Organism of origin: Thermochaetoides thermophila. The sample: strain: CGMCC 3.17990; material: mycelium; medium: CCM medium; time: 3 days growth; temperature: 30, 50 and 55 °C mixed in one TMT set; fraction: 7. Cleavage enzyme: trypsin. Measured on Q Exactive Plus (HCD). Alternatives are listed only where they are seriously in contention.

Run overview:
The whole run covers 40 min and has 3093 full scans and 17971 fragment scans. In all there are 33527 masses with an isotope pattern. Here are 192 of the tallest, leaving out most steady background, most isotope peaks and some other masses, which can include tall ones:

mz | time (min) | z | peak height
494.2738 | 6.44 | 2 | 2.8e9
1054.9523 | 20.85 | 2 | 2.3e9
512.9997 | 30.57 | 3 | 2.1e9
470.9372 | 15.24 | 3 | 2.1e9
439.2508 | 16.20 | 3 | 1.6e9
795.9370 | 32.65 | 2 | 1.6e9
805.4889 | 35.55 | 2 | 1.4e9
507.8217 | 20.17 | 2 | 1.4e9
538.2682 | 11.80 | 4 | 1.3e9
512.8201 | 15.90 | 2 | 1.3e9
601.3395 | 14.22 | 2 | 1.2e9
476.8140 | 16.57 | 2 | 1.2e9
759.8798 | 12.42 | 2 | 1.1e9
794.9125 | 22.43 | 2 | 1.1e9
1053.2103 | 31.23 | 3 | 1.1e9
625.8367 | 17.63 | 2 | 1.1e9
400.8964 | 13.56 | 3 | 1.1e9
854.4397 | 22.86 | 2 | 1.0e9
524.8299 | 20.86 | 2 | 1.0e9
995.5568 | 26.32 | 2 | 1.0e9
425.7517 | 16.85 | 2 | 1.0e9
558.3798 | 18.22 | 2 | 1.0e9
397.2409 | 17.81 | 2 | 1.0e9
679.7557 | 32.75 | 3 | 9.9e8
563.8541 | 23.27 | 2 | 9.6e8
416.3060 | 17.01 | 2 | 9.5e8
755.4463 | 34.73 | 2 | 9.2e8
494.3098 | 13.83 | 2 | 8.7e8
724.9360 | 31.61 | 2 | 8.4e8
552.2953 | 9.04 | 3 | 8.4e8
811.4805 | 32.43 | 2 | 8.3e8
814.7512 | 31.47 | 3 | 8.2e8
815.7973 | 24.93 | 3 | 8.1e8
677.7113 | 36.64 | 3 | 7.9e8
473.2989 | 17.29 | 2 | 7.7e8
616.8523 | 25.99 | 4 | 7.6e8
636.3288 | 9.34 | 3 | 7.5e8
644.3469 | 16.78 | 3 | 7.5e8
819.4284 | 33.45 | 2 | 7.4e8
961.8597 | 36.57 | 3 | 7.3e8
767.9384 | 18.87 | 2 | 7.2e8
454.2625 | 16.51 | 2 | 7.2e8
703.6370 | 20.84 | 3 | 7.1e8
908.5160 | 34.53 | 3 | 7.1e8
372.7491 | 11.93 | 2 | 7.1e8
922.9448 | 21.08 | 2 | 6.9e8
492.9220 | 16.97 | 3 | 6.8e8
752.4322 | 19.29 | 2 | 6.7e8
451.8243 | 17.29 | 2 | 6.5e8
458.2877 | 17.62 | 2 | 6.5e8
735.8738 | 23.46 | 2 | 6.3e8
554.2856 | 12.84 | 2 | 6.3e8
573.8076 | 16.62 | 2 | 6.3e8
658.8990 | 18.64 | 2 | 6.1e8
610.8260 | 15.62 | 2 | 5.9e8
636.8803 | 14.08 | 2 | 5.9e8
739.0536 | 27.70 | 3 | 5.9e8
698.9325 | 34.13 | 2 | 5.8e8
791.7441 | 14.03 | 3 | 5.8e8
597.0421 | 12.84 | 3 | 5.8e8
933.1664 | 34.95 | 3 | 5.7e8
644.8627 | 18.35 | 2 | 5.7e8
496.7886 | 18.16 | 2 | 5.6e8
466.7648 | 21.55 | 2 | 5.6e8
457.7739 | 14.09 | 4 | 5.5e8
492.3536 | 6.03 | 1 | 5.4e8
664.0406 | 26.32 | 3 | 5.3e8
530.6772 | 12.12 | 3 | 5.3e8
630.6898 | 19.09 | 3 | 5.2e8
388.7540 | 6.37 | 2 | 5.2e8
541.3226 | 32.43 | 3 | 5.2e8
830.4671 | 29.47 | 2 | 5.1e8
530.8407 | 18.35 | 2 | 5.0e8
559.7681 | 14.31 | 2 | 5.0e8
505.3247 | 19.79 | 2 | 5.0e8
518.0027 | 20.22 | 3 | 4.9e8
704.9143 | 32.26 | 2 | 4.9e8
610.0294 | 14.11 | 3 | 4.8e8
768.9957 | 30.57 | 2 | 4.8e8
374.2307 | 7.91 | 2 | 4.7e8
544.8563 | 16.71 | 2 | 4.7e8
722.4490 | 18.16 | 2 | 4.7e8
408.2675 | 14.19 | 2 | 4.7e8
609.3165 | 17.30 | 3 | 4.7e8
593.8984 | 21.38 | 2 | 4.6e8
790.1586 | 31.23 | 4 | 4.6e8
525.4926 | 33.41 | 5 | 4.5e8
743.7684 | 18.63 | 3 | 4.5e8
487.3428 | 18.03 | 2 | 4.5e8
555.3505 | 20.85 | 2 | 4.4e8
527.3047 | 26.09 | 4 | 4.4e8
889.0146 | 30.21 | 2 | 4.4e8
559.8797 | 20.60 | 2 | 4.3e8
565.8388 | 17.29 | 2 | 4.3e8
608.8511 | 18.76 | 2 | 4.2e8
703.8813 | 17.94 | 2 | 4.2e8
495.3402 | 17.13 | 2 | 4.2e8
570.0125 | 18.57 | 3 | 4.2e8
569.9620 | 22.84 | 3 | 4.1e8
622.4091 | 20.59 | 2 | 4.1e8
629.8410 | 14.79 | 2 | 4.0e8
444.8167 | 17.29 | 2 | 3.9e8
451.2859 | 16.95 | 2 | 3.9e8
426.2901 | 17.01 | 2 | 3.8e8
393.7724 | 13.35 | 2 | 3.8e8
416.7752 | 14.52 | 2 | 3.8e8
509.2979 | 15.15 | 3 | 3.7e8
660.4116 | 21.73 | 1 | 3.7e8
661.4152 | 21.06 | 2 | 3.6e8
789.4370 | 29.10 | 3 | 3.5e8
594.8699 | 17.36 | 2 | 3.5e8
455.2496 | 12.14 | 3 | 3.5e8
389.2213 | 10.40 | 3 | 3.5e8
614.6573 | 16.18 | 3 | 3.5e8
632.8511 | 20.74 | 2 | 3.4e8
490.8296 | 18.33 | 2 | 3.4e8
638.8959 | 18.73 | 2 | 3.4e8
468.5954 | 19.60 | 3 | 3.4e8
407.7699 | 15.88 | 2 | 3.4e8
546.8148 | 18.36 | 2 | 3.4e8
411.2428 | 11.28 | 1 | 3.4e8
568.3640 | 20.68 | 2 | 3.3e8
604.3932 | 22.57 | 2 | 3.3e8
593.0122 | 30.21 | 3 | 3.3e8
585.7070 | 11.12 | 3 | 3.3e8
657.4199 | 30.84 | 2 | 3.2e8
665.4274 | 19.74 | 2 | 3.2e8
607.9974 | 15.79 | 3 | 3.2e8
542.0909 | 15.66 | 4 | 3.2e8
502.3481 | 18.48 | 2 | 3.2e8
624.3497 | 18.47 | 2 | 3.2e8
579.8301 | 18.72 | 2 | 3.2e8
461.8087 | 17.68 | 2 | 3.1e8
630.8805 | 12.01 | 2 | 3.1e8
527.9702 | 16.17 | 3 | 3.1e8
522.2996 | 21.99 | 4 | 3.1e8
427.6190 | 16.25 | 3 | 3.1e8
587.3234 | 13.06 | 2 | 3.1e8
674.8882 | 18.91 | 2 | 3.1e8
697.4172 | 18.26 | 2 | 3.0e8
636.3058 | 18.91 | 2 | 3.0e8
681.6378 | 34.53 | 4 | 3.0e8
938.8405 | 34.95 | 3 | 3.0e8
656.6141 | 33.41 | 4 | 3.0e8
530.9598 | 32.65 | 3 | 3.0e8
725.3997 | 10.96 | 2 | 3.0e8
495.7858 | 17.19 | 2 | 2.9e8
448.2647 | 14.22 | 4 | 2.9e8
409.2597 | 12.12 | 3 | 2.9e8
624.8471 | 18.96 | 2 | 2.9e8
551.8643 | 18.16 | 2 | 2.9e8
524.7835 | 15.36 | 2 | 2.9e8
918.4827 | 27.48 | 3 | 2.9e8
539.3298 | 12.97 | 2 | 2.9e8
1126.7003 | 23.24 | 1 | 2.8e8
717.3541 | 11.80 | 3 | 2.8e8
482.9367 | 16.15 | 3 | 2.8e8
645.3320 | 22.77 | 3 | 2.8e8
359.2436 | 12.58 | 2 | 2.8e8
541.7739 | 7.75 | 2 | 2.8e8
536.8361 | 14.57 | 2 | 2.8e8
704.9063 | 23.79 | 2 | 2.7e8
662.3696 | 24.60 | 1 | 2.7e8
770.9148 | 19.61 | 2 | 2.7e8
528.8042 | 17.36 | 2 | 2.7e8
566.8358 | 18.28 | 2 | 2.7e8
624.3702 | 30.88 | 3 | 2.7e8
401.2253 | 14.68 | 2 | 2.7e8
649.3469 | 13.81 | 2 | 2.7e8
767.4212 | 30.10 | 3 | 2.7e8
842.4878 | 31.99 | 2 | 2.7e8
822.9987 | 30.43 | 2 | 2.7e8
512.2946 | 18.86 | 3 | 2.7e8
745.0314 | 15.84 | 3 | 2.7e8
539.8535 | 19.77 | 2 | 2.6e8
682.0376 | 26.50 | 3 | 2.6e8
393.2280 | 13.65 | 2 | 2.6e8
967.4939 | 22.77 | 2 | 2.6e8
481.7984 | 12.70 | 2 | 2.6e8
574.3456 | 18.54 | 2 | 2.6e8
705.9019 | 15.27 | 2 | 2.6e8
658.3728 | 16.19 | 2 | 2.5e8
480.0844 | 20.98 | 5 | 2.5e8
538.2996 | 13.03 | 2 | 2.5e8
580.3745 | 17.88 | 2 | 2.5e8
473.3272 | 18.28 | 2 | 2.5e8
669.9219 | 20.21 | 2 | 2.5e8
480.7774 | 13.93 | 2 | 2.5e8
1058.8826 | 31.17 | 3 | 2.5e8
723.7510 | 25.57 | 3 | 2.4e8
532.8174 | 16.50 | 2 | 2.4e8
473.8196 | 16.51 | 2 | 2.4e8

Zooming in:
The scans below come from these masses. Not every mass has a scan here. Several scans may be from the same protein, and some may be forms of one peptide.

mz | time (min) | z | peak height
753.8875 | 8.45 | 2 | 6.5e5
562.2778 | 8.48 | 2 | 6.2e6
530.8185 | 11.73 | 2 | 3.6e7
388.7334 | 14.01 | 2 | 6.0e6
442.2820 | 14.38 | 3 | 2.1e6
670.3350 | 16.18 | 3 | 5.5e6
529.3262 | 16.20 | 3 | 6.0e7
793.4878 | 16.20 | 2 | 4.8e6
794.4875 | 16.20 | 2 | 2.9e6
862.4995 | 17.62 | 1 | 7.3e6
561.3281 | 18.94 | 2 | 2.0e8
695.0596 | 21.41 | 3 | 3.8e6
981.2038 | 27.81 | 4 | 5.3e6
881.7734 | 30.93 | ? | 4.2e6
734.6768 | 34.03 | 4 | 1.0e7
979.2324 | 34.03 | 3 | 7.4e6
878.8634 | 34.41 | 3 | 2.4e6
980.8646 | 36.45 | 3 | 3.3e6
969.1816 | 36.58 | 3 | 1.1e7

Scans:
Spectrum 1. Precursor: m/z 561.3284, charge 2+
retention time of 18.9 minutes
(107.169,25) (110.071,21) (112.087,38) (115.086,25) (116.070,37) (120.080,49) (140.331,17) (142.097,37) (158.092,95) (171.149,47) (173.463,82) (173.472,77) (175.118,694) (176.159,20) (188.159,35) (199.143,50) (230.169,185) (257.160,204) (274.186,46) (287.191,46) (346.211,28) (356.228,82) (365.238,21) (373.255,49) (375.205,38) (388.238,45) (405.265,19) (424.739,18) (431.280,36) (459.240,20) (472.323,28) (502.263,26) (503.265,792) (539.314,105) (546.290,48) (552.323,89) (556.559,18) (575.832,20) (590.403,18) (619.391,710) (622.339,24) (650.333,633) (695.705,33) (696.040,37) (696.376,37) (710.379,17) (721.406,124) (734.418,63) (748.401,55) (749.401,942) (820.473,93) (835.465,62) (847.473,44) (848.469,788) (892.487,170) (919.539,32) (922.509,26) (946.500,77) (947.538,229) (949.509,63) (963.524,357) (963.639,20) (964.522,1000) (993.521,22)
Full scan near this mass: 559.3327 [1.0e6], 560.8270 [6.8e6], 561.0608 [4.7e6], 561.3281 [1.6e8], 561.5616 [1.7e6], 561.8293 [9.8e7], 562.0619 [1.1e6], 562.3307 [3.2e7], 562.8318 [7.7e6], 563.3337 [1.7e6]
Peak identities: 749.401: b5; 503.265: b3; 848.469: b6; 619.391: y5; 175.118: y1; 650.333: b4; 947.538: b7; 257.160: y2-NH3; 230.169: tag ion; 721.406: a5; 158.092: y1-NH3; 820.473: a6; 552.323: p-H2O++; 356.228: y3-NH3; 734.418: y6; 835.465: y7; 199.143: internal VV; 120.080: imm. F; 373.255: y3; 171.149: internal VV-CO; 287.191: b1; 274.186: y2; 388.238: b2; 112.087: imm. R-NH3; 919.539: a7; 472.323: y4; 346.211: internal FVV; 622.339: a4
Peptide: (tmt)-GTDFVVVR (confidence 0.99)
From: 3-isopropylmalate dehydrogenase (CTHT_0023800, G0S522, Chaetomium thermophilum)

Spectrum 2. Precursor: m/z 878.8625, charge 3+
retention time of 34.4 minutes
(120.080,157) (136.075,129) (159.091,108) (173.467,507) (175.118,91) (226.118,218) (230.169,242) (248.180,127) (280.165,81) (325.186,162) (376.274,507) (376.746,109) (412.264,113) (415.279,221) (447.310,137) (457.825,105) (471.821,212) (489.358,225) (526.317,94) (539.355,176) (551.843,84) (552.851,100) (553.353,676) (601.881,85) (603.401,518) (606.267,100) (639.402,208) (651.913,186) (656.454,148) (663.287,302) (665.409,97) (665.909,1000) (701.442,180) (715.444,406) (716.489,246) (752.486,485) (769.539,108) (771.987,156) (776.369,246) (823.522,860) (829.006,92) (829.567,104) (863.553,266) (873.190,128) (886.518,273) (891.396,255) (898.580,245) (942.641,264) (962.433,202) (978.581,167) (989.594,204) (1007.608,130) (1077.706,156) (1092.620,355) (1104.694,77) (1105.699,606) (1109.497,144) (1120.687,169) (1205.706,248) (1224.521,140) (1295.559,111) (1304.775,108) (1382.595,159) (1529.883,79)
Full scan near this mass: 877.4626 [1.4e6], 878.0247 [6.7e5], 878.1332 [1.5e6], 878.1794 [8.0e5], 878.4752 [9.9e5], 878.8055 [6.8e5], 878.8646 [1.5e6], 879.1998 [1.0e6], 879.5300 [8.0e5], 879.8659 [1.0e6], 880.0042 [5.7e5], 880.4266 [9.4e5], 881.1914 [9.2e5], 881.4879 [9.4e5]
Peak identities: 665.909: b7++; 553.353: b5++; 1105.699: b5; 603.401: y3; 376.274: y1; 715.444: b8++; 1092.620: y7; 886.518: b11++; 863.553: y5; 942.641: b4; 1205.706: y8; 716.489: y4; 230.169: tag ion; 489.358: y2; 415.279: b3++; 226.118: internal PQ; 471.821: b4++; 978.581: y6; 325.186: internal PQV; 120.080: imm. F; 771.987: b9++; 1077.706: a5; 136.075: imm. Y; 873.190: p-NH3+++; 1304.775: y9; 829.006: b10++; 601.881: b6++; 1529.883: y11
Peptide: (tmt)-K(tmt)LELYPQVLNDFINLK(tmt) (confidence 0.99)
From: Mediator of RNA polymerase II transcription subunit 14 (CTHT_0057660, G0SCL5, Chaetomium thermophilum)

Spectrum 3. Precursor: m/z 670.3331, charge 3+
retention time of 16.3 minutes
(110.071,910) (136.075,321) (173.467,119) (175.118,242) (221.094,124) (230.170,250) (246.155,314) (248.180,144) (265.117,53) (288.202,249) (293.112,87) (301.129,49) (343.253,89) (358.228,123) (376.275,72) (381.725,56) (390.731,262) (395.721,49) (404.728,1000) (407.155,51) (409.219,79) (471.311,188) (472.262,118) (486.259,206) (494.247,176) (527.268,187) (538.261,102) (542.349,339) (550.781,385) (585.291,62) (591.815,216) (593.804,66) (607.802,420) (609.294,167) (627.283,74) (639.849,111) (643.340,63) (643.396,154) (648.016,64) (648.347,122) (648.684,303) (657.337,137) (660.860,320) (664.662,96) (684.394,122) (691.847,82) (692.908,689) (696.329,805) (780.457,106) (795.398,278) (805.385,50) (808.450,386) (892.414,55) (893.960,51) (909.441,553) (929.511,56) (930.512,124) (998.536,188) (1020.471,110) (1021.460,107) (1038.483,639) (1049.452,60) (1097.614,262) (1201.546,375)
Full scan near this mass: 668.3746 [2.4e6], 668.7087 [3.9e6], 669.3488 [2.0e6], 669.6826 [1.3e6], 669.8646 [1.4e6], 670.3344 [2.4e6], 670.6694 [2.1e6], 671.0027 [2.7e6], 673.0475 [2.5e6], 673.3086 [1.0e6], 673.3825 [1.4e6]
Peak identities: 404.728: b5++; 110.071: imm. H; 696.329: y6; 1038.483: y9; 909.441: y8; 607.802: b8++; 808.450: b5; 550.781: b7++; 1201.546: y10; 542.349: b3; 136.075: imm. Y; 246.155: y2; 795.398: y7; 230.170: tag ion; 175.118: y1; 486.259: b6++; 471.311: b2; 609.294: y5; 657.337: b9++; 358.228: b1; 1020.471: y9-H2O; 1021.460: y9-NH3; 780.457: a5; 538.261: y4; 664.662: p-NH3+++; 293.112: internal YE; 691.847: b10-H2O++; 892.414: y8-NH3; 265.117: internal YE-CO; 407.155: internal YEN; 301.129: internal HY; 395.721: b5-H2O++
Peptide: (tmt)-QLAEHYENVSAYEAR (confidence 0.99)
From: Cyclin dependent-like protein (CTHT_0002560, G0RZD3, Chaetomium thermophilum)

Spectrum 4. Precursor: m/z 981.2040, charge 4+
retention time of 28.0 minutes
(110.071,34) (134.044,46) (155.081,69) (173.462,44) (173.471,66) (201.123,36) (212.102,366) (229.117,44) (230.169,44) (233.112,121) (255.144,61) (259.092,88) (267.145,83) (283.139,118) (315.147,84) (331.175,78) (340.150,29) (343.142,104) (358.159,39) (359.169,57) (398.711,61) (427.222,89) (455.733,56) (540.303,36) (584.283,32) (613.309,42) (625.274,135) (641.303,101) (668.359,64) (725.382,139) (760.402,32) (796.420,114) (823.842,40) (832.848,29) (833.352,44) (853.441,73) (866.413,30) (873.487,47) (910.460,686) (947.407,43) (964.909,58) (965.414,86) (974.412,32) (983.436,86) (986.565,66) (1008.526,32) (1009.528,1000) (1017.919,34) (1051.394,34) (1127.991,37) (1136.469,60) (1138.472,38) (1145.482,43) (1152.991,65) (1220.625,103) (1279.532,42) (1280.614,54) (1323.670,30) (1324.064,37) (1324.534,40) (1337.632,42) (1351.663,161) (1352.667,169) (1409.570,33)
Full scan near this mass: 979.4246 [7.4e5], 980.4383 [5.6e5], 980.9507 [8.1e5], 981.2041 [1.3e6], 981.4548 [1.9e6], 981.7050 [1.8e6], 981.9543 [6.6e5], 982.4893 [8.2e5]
Peak identities: nothing assigned
Peptide: unknown

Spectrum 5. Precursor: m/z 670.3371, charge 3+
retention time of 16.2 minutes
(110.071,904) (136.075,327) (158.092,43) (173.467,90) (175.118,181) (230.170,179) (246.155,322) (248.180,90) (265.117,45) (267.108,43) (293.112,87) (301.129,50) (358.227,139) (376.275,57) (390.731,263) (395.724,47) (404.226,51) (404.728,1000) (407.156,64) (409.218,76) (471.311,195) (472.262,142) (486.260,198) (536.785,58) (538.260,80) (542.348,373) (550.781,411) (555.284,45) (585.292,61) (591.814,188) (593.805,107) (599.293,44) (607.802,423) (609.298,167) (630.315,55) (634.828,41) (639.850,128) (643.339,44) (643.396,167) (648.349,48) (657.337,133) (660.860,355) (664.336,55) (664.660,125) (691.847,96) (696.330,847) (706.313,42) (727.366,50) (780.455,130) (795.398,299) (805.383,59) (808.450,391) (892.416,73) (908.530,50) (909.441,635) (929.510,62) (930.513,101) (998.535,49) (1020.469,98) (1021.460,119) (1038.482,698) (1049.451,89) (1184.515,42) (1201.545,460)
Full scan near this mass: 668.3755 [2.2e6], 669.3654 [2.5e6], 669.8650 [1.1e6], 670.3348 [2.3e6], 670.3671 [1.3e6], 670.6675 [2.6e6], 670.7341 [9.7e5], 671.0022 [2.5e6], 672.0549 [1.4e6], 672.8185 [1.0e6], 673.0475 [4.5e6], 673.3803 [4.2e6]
The same precursor as scan 3 and at about the same time. Shared peaks include that scan's y2, y4, y5, y6, y7, y8, y9 and y10.
Peak identities: 404.728: b5++; 110.071: imm. H; 696.330: y6; 1038.482: y9; 909.441: y8; 1201.545: y10; 607.802: b8++; 550.781: b7++; 808.450: b5; 542.348: b3; 136.075: imm. Y; 246.155: y2; 795.398: y7; 486.260: b6++; 471.311: b2; 175.118: y1; 230.170: tag ion; 609.298: y5; 358.227: b1; 657.337: b9++; 780.455: a5; 664.660: p-NH3+++; 1021.460: y9-NH3; 1020.469: y9-H2O; 691.847: b10-H2O++; 293.112: internal YE; 538.260: y4; 892.416: y8-NH3; 407.156: internal YEN; 664.336: p-H2O+++; 301.129: internal HY; 727.366: b11-H2O++; 395.724: b5-H2O++; 265.117: internal YE-CO; 599.293: b8-NH3++; 158.092: y1-NH3; 267.108: internal EH; 1184.515: y10-NH3
Peptide: (tmt)-QLAEHYENVSAYEAR (confidence 0.99)
From: Cyclin dependent-like protein (CTHT_0002560, G0RZD3, Chaetomium thermophilum)

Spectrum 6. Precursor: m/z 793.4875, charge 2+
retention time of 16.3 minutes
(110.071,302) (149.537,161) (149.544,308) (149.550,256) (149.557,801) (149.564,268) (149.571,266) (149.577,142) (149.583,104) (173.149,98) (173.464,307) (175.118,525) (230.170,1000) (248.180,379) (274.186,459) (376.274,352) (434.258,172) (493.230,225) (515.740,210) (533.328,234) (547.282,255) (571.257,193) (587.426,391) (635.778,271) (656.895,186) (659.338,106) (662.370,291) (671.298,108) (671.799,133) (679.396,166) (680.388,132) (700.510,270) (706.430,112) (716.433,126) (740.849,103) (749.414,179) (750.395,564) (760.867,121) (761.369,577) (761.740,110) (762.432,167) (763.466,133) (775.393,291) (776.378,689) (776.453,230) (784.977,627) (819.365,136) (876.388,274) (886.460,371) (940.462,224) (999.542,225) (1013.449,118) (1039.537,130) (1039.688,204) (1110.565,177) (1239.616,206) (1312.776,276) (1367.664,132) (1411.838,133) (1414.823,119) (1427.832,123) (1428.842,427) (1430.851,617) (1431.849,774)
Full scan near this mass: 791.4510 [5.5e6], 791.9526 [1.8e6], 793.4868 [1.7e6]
Peak identities: 230.170: tag ion; 784.977: p-NH3++; 175.118: y1; 274.186: y2; 587.426: b1; 886.460: y8; 1312.776: b8; 700.510: b2; 547.282: y5; 999.542: y9; 1039.688: b5; 656.895: b8++; 706.430: b9++
Peptide: (tmt)-K(tmt)LPLEGSEVR (confidence 0.99)
From: chitinase (CTHT_0018850, G0S2X6, Chaetomium thermophilum)

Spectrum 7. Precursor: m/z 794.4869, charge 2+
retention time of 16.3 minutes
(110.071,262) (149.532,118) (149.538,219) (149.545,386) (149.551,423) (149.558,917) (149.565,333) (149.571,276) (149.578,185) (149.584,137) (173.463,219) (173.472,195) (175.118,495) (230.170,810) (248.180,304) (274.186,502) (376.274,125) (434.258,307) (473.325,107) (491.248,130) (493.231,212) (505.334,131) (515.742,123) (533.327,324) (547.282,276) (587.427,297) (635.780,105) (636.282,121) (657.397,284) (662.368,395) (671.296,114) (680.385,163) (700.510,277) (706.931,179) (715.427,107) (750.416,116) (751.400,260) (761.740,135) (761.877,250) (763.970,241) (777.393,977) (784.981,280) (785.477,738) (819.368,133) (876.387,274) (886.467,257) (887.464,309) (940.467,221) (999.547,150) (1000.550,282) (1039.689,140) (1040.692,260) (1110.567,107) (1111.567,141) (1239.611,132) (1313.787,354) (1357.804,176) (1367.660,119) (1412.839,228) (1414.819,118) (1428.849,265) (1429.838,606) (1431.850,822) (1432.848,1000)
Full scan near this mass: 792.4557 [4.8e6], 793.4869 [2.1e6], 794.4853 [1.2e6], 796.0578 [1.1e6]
Peak identities: 230.170: tag ion; 274.186: y2; 175.118: y1; 887.464: y8 isotope; 587.427: b1; 1000.550: y9 isotope; 700.510: b2; 547.282: y5; 1040.692: b5 isotope; 886.467: y8; 999.547: y9; 1039.689: b5
Peptide: (tmt)-K(tmt)LPLEGSEVR with an M+2 precursor (confidence 0.70) / anything else (confidence 0.30)
From: chitinase (CTHT_0018850, G0S2X6, Chaetomium thermophilum), if the peptide is right

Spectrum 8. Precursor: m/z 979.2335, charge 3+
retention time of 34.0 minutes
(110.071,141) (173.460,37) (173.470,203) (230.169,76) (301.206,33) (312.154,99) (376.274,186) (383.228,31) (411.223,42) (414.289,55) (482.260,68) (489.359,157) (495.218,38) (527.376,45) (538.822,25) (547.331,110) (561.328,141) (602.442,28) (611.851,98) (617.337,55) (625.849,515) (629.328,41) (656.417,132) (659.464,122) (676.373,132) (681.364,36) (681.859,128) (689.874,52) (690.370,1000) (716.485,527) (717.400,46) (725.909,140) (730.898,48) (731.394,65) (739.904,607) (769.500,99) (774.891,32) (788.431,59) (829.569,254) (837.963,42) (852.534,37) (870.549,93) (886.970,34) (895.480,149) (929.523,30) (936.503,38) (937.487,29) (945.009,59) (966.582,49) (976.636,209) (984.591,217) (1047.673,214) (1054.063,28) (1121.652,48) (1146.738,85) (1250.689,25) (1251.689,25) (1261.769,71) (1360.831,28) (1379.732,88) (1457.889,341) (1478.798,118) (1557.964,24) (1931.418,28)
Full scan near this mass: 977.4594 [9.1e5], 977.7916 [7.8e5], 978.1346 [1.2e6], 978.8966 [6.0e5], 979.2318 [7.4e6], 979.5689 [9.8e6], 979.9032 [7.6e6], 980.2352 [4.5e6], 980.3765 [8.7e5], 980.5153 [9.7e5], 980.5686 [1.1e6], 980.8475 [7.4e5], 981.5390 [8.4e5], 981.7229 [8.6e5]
Peak identities: 690.370: b10++; 739.904: b11++; 716.485: y5; 625.849: b9++; 1457.889: y12; 829.569: y6; 984.591: b7; 1047.673: y8; 976.636: y7; 376.274: y1; 489.359: y2; 895.480: b14++; 561.328: b8++; 110.071: imm. H; 656.417: b4; 681.859: b10-NH3++; 659.464: y4; 1478.798: b11; 769.500: b5; 312.154: internal PVD; 870.549: b6; 1379.732: b10; 1146.738: y9; 230.169: tag ion; 1261.769: y10; 482.260: internal PVDVA; 731.394: b11-NH3++; 945.009: b15++; 788.431: b12++; 414.289: b2; 617.337: b9-NH3++; 966.582: b7-H2O; 730.898: b11-H2O++; 1121.652: b8; 527.376: b3; 411.223: internal VPVD; 837.963: b13++; 629.328: internal PVDVAF; 495.218: internal HEEV; 936.503: b15-NH3++; 852.534: b6-H2O; 681.364: b10-H2O++; 886.970: b14-NH3++; 301.206: b1; 602.442: y3; 1054.063: b17++; 1360.831: y11; 1251.689: b9 isotope; 1250.689: b9
Peptide: (tmt)-AIIEITNHEEVPVDVAFIGGILK(tmt) (confidence 0.99)
From: Translocon-associated protein subunit alpha (CTHT_0065860, G0SGC8, Chaetomium thermophilum)

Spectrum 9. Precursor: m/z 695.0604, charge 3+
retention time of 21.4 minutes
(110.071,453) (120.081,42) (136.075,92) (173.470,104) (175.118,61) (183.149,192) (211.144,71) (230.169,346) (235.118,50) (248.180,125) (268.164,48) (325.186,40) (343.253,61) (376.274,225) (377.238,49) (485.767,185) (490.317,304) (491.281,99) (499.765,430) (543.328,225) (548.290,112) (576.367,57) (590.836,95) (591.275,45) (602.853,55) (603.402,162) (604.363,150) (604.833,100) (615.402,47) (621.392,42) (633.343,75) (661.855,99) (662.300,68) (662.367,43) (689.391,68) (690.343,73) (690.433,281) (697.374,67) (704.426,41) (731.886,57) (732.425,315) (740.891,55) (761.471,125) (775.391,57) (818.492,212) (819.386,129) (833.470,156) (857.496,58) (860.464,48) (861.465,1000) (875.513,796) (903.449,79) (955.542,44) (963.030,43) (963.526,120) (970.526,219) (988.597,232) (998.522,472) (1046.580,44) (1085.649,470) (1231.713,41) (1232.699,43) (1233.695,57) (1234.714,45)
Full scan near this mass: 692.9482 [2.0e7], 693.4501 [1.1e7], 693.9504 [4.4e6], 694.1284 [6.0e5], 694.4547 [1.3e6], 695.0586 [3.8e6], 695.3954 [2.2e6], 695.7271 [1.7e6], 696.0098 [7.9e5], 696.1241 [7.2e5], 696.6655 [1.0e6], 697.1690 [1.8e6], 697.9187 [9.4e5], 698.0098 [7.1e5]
Peak identities: 861.465: b5; 875.513: y7; 998.522: b6; 1085.649: y9; 110.071: imm. H; 499.765: b6++; 230.169: tag ion; 732.425: b4; 490.317: y2; 690.433: y4; 988.597: y8; 543.328: y9++; 376.274: y1; 970.526: a6; 818.492: y6; 183.149: internal PL-CO; 603.402: y3; 833.470: a5; 604.363: b3; 761.471: y5; 548.290: b7++; 604.833: b8++; 491.281: b2; 661.855: b10++; 633.343: b9++; 211.144: internal PL; 689.391: p-NH3+++; 697.374: b11++; 857.496: y7-H2O; 576.367: a3; 731.886: b12-H2O++; 740.891: b12++; 602.853: y10-H2O++; 235.118: internal HP; 377.238: b1; 268.164: internal PLG; 120.081: imm. F; 704.426: a4; 325.186: internal PLGG
Peptide: (tmt)-FNLQEHPLGGASINK(tmt) (confidence 0.99)
From: 3-isopropylmalate dehydrogenase (CTHT_0023800, G0S522, Chaetomium thermophilum)

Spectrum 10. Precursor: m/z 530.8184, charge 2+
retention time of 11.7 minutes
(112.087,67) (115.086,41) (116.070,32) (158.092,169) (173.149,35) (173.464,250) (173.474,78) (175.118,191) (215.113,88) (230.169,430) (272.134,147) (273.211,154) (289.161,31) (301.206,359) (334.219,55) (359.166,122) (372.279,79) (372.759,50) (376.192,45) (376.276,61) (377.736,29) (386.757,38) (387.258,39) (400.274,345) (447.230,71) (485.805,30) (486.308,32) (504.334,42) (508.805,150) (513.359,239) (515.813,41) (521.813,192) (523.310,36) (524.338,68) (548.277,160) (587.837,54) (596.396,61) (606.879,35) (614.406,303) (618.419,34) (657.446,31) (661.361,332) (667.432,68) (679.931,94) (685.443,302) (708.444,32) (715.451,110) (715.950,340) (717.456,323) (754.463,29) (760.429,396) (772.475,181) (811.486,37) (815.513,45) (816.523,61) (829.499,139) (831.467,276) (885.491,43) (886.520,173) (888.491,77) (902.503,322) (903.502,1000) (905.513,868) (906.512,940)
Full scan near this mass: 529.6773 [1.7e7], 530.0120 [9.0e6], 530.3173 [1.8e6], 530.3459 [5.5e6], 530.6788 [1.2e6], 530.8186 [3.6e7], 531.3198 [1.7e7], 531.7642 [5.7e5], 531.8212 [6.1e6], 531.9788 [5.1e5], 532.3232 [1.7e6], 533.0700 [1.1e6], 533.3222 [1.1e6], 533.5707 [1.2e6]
Peak identities: 230.169: tag ion; 760.429: y8; 301.206: b1; 400.274: b2; 661.361: y7; 614.406: b4; 685.443: b5; 513.359: b3; 521.813: p-H2O++; 175.118: y1; 772.475: b6; 886.520: b8; 158.092: y1-NH3; 548.277: y6; 273.211: a1; 272.134: y3-NH3; 829.499: b7; 359.166: y4-NH3; 215.113: y2-NH3; 372.279: a2; 447.230: y5; 667.432: b5-H2O; 112.087: imm. R-NH3; 596.396: b4-H2O; 376.192: y4; 811.486: b7-H2O; 289.161: y3; 657.446: a5; 754.463: b6-H2O
Peptide: (tmt)-AVLTASGGR (confidence 0.99)
From: Cyclin dependent-like protein (CTHT_0002560, G0RZD3, Chaetomium thermophilum)

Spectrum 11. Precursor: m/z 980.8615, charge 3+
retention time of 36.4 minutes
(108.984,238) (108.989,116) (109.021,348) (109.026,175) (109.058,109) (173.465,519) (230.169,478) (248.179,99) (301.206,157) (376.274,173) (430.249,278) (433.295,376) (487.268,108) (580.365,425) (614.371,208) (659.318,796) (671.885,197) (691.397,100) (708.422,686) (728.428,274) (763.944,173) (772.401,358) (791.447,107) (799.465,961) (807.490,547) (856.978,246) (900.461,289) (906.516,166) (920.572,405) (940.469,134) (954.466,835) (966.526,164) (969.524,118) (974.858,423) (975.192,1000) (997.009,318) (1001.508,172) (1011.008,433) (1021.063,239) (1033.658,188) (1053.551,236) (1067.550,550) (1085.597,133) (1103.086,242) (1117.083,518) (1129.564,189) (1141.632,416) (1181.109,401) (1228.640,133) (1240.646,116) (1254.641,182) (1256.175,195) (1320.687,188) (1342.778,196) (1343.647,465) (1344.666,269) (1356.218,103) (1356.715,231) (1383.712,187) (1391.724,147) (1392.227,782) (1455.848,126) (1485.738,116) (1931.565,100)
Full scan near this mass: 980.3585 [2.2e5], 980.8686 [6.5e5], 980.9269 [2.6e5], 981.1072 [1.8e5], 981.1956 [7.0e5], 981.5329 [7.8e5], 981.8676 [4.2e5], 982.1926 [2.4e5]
Peak identities: 975.192: p-NH3+++; 799.465: y12++; 954.466: b16++; 659.318: b5; 708.422: y4; 1067.550: b18++; 807.490: y5; 1117.083: b19++; 230.169: tag ion; 1011.008: b17++; 580.365: y3; 974.858: p-H2O+++; 1141.632: y18++; 920.572: y6; 1181.109: b20++; 433.295: y2; 772.401: b6; 900.461: b7; 430.249: b2; 728.428: y10++; 856.978: y13++; 1021.063: y16++; 614.371: y8++; 671.885: y9++; 1256.175: y21++; 1129.564: b9; 1320.687: y22++; 1033.658: y7; 1254.641: b21++; 376.274: y1; 763.944: y11++; 1001.508: b8; 906.516: y14++; 301.206: b1; 1228.640: b10; 1455.848: y10; 1485.738: b13; 487.268: b3; 691.397: y4-NH3
Peptide: (tmt)-AEGGDIQTQVDAALDH(cam)LLVQFGK(tmt) (confidence 0.90)
From: Transaldolase (CTHT_0013420, G0S1F6, Chaetomium thermophilum)

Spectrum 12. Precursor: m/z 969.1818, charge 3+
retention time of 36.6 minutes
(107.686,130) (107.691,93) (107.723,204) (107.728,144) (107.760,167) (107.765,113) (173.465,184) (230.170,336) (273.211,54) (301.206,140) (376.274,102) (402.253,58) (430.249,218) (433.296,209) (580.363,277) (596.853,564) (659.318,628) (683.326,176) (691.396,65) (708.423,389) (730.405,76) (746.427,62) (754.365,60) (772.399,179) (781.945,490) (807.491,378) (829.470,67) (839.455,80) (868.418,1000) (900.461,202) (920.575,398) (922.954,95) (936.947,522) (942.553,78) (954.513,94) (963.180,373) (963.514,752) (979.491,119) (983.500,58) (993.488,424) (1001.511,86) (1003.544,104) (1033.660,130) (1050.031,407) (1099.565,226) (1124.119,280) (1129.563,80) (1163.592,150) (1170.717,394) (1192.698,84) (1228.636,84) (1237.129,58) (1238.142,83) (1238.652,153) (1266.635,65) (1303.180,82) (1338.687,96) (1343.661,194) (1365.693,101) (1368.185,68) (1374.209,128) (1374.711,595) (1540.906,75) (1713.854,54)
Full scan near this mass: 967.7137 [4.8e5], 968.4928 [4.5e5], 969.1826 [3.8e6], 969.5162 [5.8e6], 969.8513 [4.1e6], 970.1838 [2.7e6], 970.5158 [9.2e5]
Peak identities: nothing assigned
Peptide: none found

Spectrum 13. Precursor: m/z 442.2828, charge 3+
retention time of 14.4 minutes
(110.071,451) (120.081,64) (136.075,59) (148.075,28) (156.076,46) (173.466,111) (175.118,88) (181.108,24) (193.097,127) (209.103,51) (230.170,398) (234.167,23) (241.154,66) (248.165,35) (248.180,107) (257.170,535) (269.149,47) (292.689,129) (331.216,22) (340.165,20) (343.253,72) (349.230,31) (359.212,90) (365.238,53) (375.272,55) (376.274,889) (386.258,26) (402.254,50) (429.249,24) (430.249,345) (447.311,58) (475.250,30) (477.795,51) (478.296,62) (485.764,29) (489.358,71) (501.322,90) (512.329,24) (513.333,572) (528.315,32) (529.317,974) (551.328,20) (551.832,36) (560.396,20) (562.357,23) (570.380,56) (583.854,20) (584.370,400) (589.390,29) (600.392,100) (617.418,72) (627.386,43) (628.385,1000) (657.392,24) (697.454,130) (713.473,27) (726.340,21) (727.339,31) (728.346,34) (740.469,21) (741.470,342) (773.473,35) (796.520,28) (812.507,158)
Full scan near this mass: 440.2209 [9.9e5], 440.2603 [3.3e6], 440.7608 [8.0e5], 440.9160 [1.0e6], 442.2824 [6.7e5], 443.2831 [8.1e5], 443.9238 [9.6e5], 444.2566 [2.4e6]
Peak identities: 628.385: b4; 529.317: b3; 376.274: y1; 513.333: y2; 257.170: y2++; 110.071: imm. H; 584.370: y3; 230.170: tag ion; 430.249: b2; 741.470: b5; 812.507: b6; 697.454: y4; 292.689: y3++; 600.392: a4; 501.322: a3; 359.212: b1; 209.103: internal AH; 402.254: a2; 349.230: y4++; 796.520: y5; 713.473: a5; 181.108: internal AH-CO; 331.216: a1
Peptide: (tmt)-EAVVLAHK(tmt) (confidence 0.99)
From: VLRF1 domain-containing protein (CTHT_0008230, G0S001, Chaetomium thermophilum)

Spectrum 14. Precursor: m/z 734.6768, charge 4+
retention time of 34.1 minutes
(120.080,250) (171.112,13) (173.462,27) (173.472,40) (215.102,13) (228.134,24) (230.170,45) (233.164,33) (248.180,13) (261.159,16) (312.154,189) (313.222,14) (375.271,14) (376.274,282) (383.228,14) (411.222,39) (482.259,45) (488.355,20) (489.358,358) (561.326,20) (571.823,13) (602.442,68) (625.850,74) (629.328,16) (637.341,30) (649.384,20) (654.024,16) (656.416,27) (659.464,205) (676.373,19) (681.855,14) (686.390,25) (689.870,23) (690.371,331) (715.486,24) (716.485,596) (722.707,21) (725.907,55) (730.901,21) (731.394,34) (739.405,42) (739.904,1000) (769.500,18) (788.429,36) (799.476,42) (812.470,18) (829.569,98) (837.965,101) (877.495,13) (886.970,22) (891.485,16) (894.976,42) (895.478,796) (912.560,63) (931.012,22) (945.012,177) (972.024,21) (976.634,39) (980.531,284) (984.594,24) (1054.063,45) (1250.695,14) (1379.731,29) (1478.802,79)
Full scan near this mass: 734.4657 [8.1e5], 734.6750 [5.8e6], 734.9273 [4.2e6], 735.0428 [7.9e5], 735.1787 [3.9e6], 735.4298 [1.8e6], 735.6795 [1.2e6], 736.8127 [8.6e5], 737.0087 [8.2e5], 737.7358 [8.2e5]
Same neutral mass as scan 8, in a different charge state and at about the same time. Recurring here: that scan's b17++, y1, y2, y3, y4, y5, y6 and y7.
Peak identities: 739.904: b11++; 895.478: b14++; 716.485: y5; 489.358: y2; 690.371: b10++; 980.531: b16++; 376.274: y1; 120.080: imm. F; 659.464: y4; 312.154: internal PVD; 945.012: b15++; 837.965: b13++; 829.569: y6; 1478.802: b11; 625.850: b9++; 602.442: y3; 230.170: tag ion; 482.259: internal PVDVA; 1054.063: b17++; 976.634: y7; 411.222: internal VPVD; 788.429: b12++; 731.394: b11-NH3++; 233.164: internal FI-CO; 1379.731: b10; 656.416: b4; 228.134: internal IGG; 984.594: b7; 886.970: b14-NH3++; 972.024: b16-NH3++; 730.901: b11-H2O++; 561.326: b8++; 769.500: b5; 261.159: internal FI; 629.328: internal PVDVAF; 1250.695: b9; 681.855: b10-NH3++; 215.102: internal VD; 171.112: internal VA
Peptide: (tmt)-AIIEITNHEEVPVDVAFIGGILK(tmt) (confidence 0.99)
From: Translocon-associated protein subunit alpha (CTHT_0065860, G0SGC8, Chaetomium thermophilum)

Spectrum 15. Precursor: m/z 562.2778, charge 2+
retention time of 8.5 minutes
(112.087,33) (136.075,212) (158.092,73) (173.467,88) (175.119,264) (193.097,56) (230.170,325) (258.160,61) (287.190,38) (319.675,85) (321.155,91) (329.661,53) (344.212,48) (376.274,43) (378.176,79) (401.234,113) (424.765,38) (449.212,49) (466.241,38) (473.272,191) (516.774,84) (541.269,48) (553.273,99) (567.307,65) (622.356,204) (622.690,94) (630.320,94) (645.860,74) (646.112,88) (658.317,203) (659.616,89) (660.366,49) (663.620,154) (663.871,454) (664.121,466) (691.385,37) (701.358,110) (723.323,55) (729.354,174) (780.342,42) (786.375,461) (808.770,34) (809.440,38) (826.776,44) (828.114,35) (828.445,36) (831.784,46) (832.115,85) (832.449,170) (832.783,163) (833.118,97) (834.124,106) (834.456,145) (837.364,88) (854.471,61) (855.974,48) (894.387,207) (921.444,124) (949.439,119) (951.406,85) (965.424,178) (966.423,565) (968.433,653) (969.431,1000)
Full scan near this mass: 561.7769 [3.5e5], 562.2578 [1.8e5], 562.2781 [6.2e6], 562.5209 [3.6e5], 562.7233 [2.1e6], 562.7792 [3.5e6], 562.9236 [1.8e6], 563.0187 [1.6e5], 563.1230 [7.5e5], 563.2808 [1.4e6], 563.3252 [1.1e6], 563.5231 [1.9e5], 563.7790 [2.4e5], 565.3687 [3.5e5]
Peak identities: 786.375: b7; 230.170: tag ion; 175.119: y1; 136.075: imm. Y; 658.317: b5; 729.354: b6; 921.444: a8; 949.439: b8; 401.234: b3; 701.358: a6; 553.273: p-H2O++; 630.320: a5; 321.155: y2-NH3; 837.364: y8; 378.176: y3-NH3; 158.092: y1-NH3; 723.323: y6; 449.212: y4-NH3; 344.212: b2; 780.342: y7; 287.190: b1; 466.241: y4; 112.087: imm. R-NH3
Peptide: (tmt)-GGGPC(cam)AGYR (confidence 0.99)
From: chitinase (CTHT_0018850, G0S2X6, Chaetomium thermophilum)

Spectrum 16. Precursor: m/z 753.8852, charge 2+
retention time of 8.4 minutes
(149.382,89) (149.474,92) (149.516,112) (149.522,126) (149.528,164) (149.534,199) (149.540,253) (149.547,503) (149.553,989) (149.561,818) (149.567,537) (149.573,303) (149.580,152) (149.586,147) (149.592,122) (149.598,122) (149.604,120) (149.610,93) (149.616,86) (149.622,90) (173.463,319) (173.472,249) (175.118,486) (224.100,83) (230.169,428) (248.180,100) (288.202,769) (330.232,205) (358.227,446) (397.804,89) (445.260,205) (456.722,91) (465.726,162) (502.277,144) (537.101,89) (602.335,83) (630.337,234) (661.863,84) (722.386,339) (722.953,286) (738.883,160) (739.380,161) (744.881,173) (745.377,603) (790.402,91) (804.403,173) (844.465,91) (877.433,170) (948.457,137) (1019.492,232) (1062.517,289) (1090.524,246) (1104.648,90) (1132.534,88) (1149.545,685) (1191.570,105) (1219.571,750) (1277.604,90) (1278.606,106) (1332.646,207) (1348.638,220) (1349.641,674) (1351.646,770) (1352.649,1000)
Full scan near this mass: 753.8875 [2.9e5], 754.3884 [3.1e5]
Peak identities: 288.202: y2; 1219.571: b11; 1149.545: y12; 745.377: p-NH3++; 175.118: y1; 358.227: b1; 230.169: tag ion; 1062.517: y11; 1090.524: b10; 630.337: b4; 1019.492: b9; 1332.646: b12; 330.232: a1; 445.260: b2; 744.881: p-H2O++; 804.403: b6; 877.433: y9; 502.277: b3; 948.457: b8; 1191.570: a11; 790.402: y8
Peptide: (tmt)-QSGQSSSGAAELR (confidence 0.99)
From: RING-type domain-containing protein (CTHT_0055050, G0SBW7, Chaetomium thermophilum)

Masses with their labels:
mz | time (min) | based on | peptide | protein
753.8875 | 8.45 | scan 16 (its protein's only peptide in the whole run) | (tmt)-QSGQSSSGAAELR | RING-type domain-containing protein (G0SBW7) (rests on one peptide)
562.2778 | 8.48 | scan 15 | (tmt)-GGGPC(cam)AGYR | chitinase (G0S2X6)
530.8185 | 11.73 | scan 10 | (tmt)-AVLTASGGR | Cyclin dependent-like protein (G0RZD3)
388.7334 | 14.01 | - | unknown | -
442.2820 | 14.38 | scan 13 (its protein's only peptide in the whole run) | (tmt)-EAVVLAHK(tmt) | VLRF1 domain-containing protein (G0S001) (rests on one peptide)
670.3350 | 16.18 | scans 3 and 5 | (tmt)-QLAEHYENVSAYEAR | Cyclin dependent-like protein (G0RZD3)
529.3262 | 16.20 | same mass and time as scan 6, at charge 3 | (tmt)-K(tmt)LPLEGSEVR | chitinase (G0S2X6)
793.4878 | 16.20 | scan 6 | (tmt)-K(tmt)LPLEGSEVR | chitinase (G0S2X6)
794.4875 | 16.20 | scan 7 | (tmt)-K(tmt)LPLEGSEVR with an M+2 precursor (uncertain) | chitinase (G0S2X6), if the peptide is right
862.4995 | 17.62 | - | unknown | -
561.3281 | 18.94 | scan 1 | (tmt)-GTDFVVVR | 3-isopropylmalate dehydrogenase (G0S522)
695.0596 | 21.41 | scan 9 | (tmt)-FNLQEHPLGGASINK(tmt) | 3-isopropylmalate dehydrogenase (G0S522)
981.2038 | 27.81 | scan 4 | unknown | -
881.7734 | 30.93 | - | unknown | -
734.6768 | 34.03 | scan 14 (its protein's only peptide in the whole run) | (tmt)-AIIEITNHEEVPVDVAFIGGILK(tmt) | Translocon-associated protein subunit alpha (G0SGC8) (rests on one peptide)
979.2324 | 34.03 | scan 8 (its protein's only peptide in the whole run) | (tmt)-AIIEITNHEEVPVDVAFIGGILK(tmt) | Translocon-associated protein subunit alpha (G0SGC8) (rests on one peptide)
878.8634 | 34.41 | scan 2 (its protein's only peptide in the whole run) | (tmt)-K(tmt)LELYPQVLNDFINLK(tmt) | Mediator of RNA polymerase II transcription subunit 14 (G0SCL5) (rests on one peptide)
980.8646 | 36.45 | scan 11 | (tmt)-AEGGDIQTQVDAALDH(cam)LLVQFGK(tmt) | Transaldolase (G0S1F6)
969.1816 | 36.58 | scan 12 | unknown | -

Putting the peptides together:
- Scans 1 and 9: 2 peptides of 3-isopropylmalate dehydrogenase (CTHT_0023800, G0S522, Chaetomium thermophilum). These scans cover residues 826-840 and 917-924 of its 1155 residues.
- Scans 3, 5 and 10: 2 peptides of Cyclin dependent-like protein (CTHT_0002560, G0RZD3, Chaetomium thermophilum). These scans cover residues 91-99 and 153-167 of its 1576 residues.
- Scans 6 and 15: 2 peptides of chitinase (CTHT_0018850, G0S2X6, Chaetomium thermophilum). These scans cover residues 2-10 and 298-307 of its 402 residues. Scan 7 may belong here too.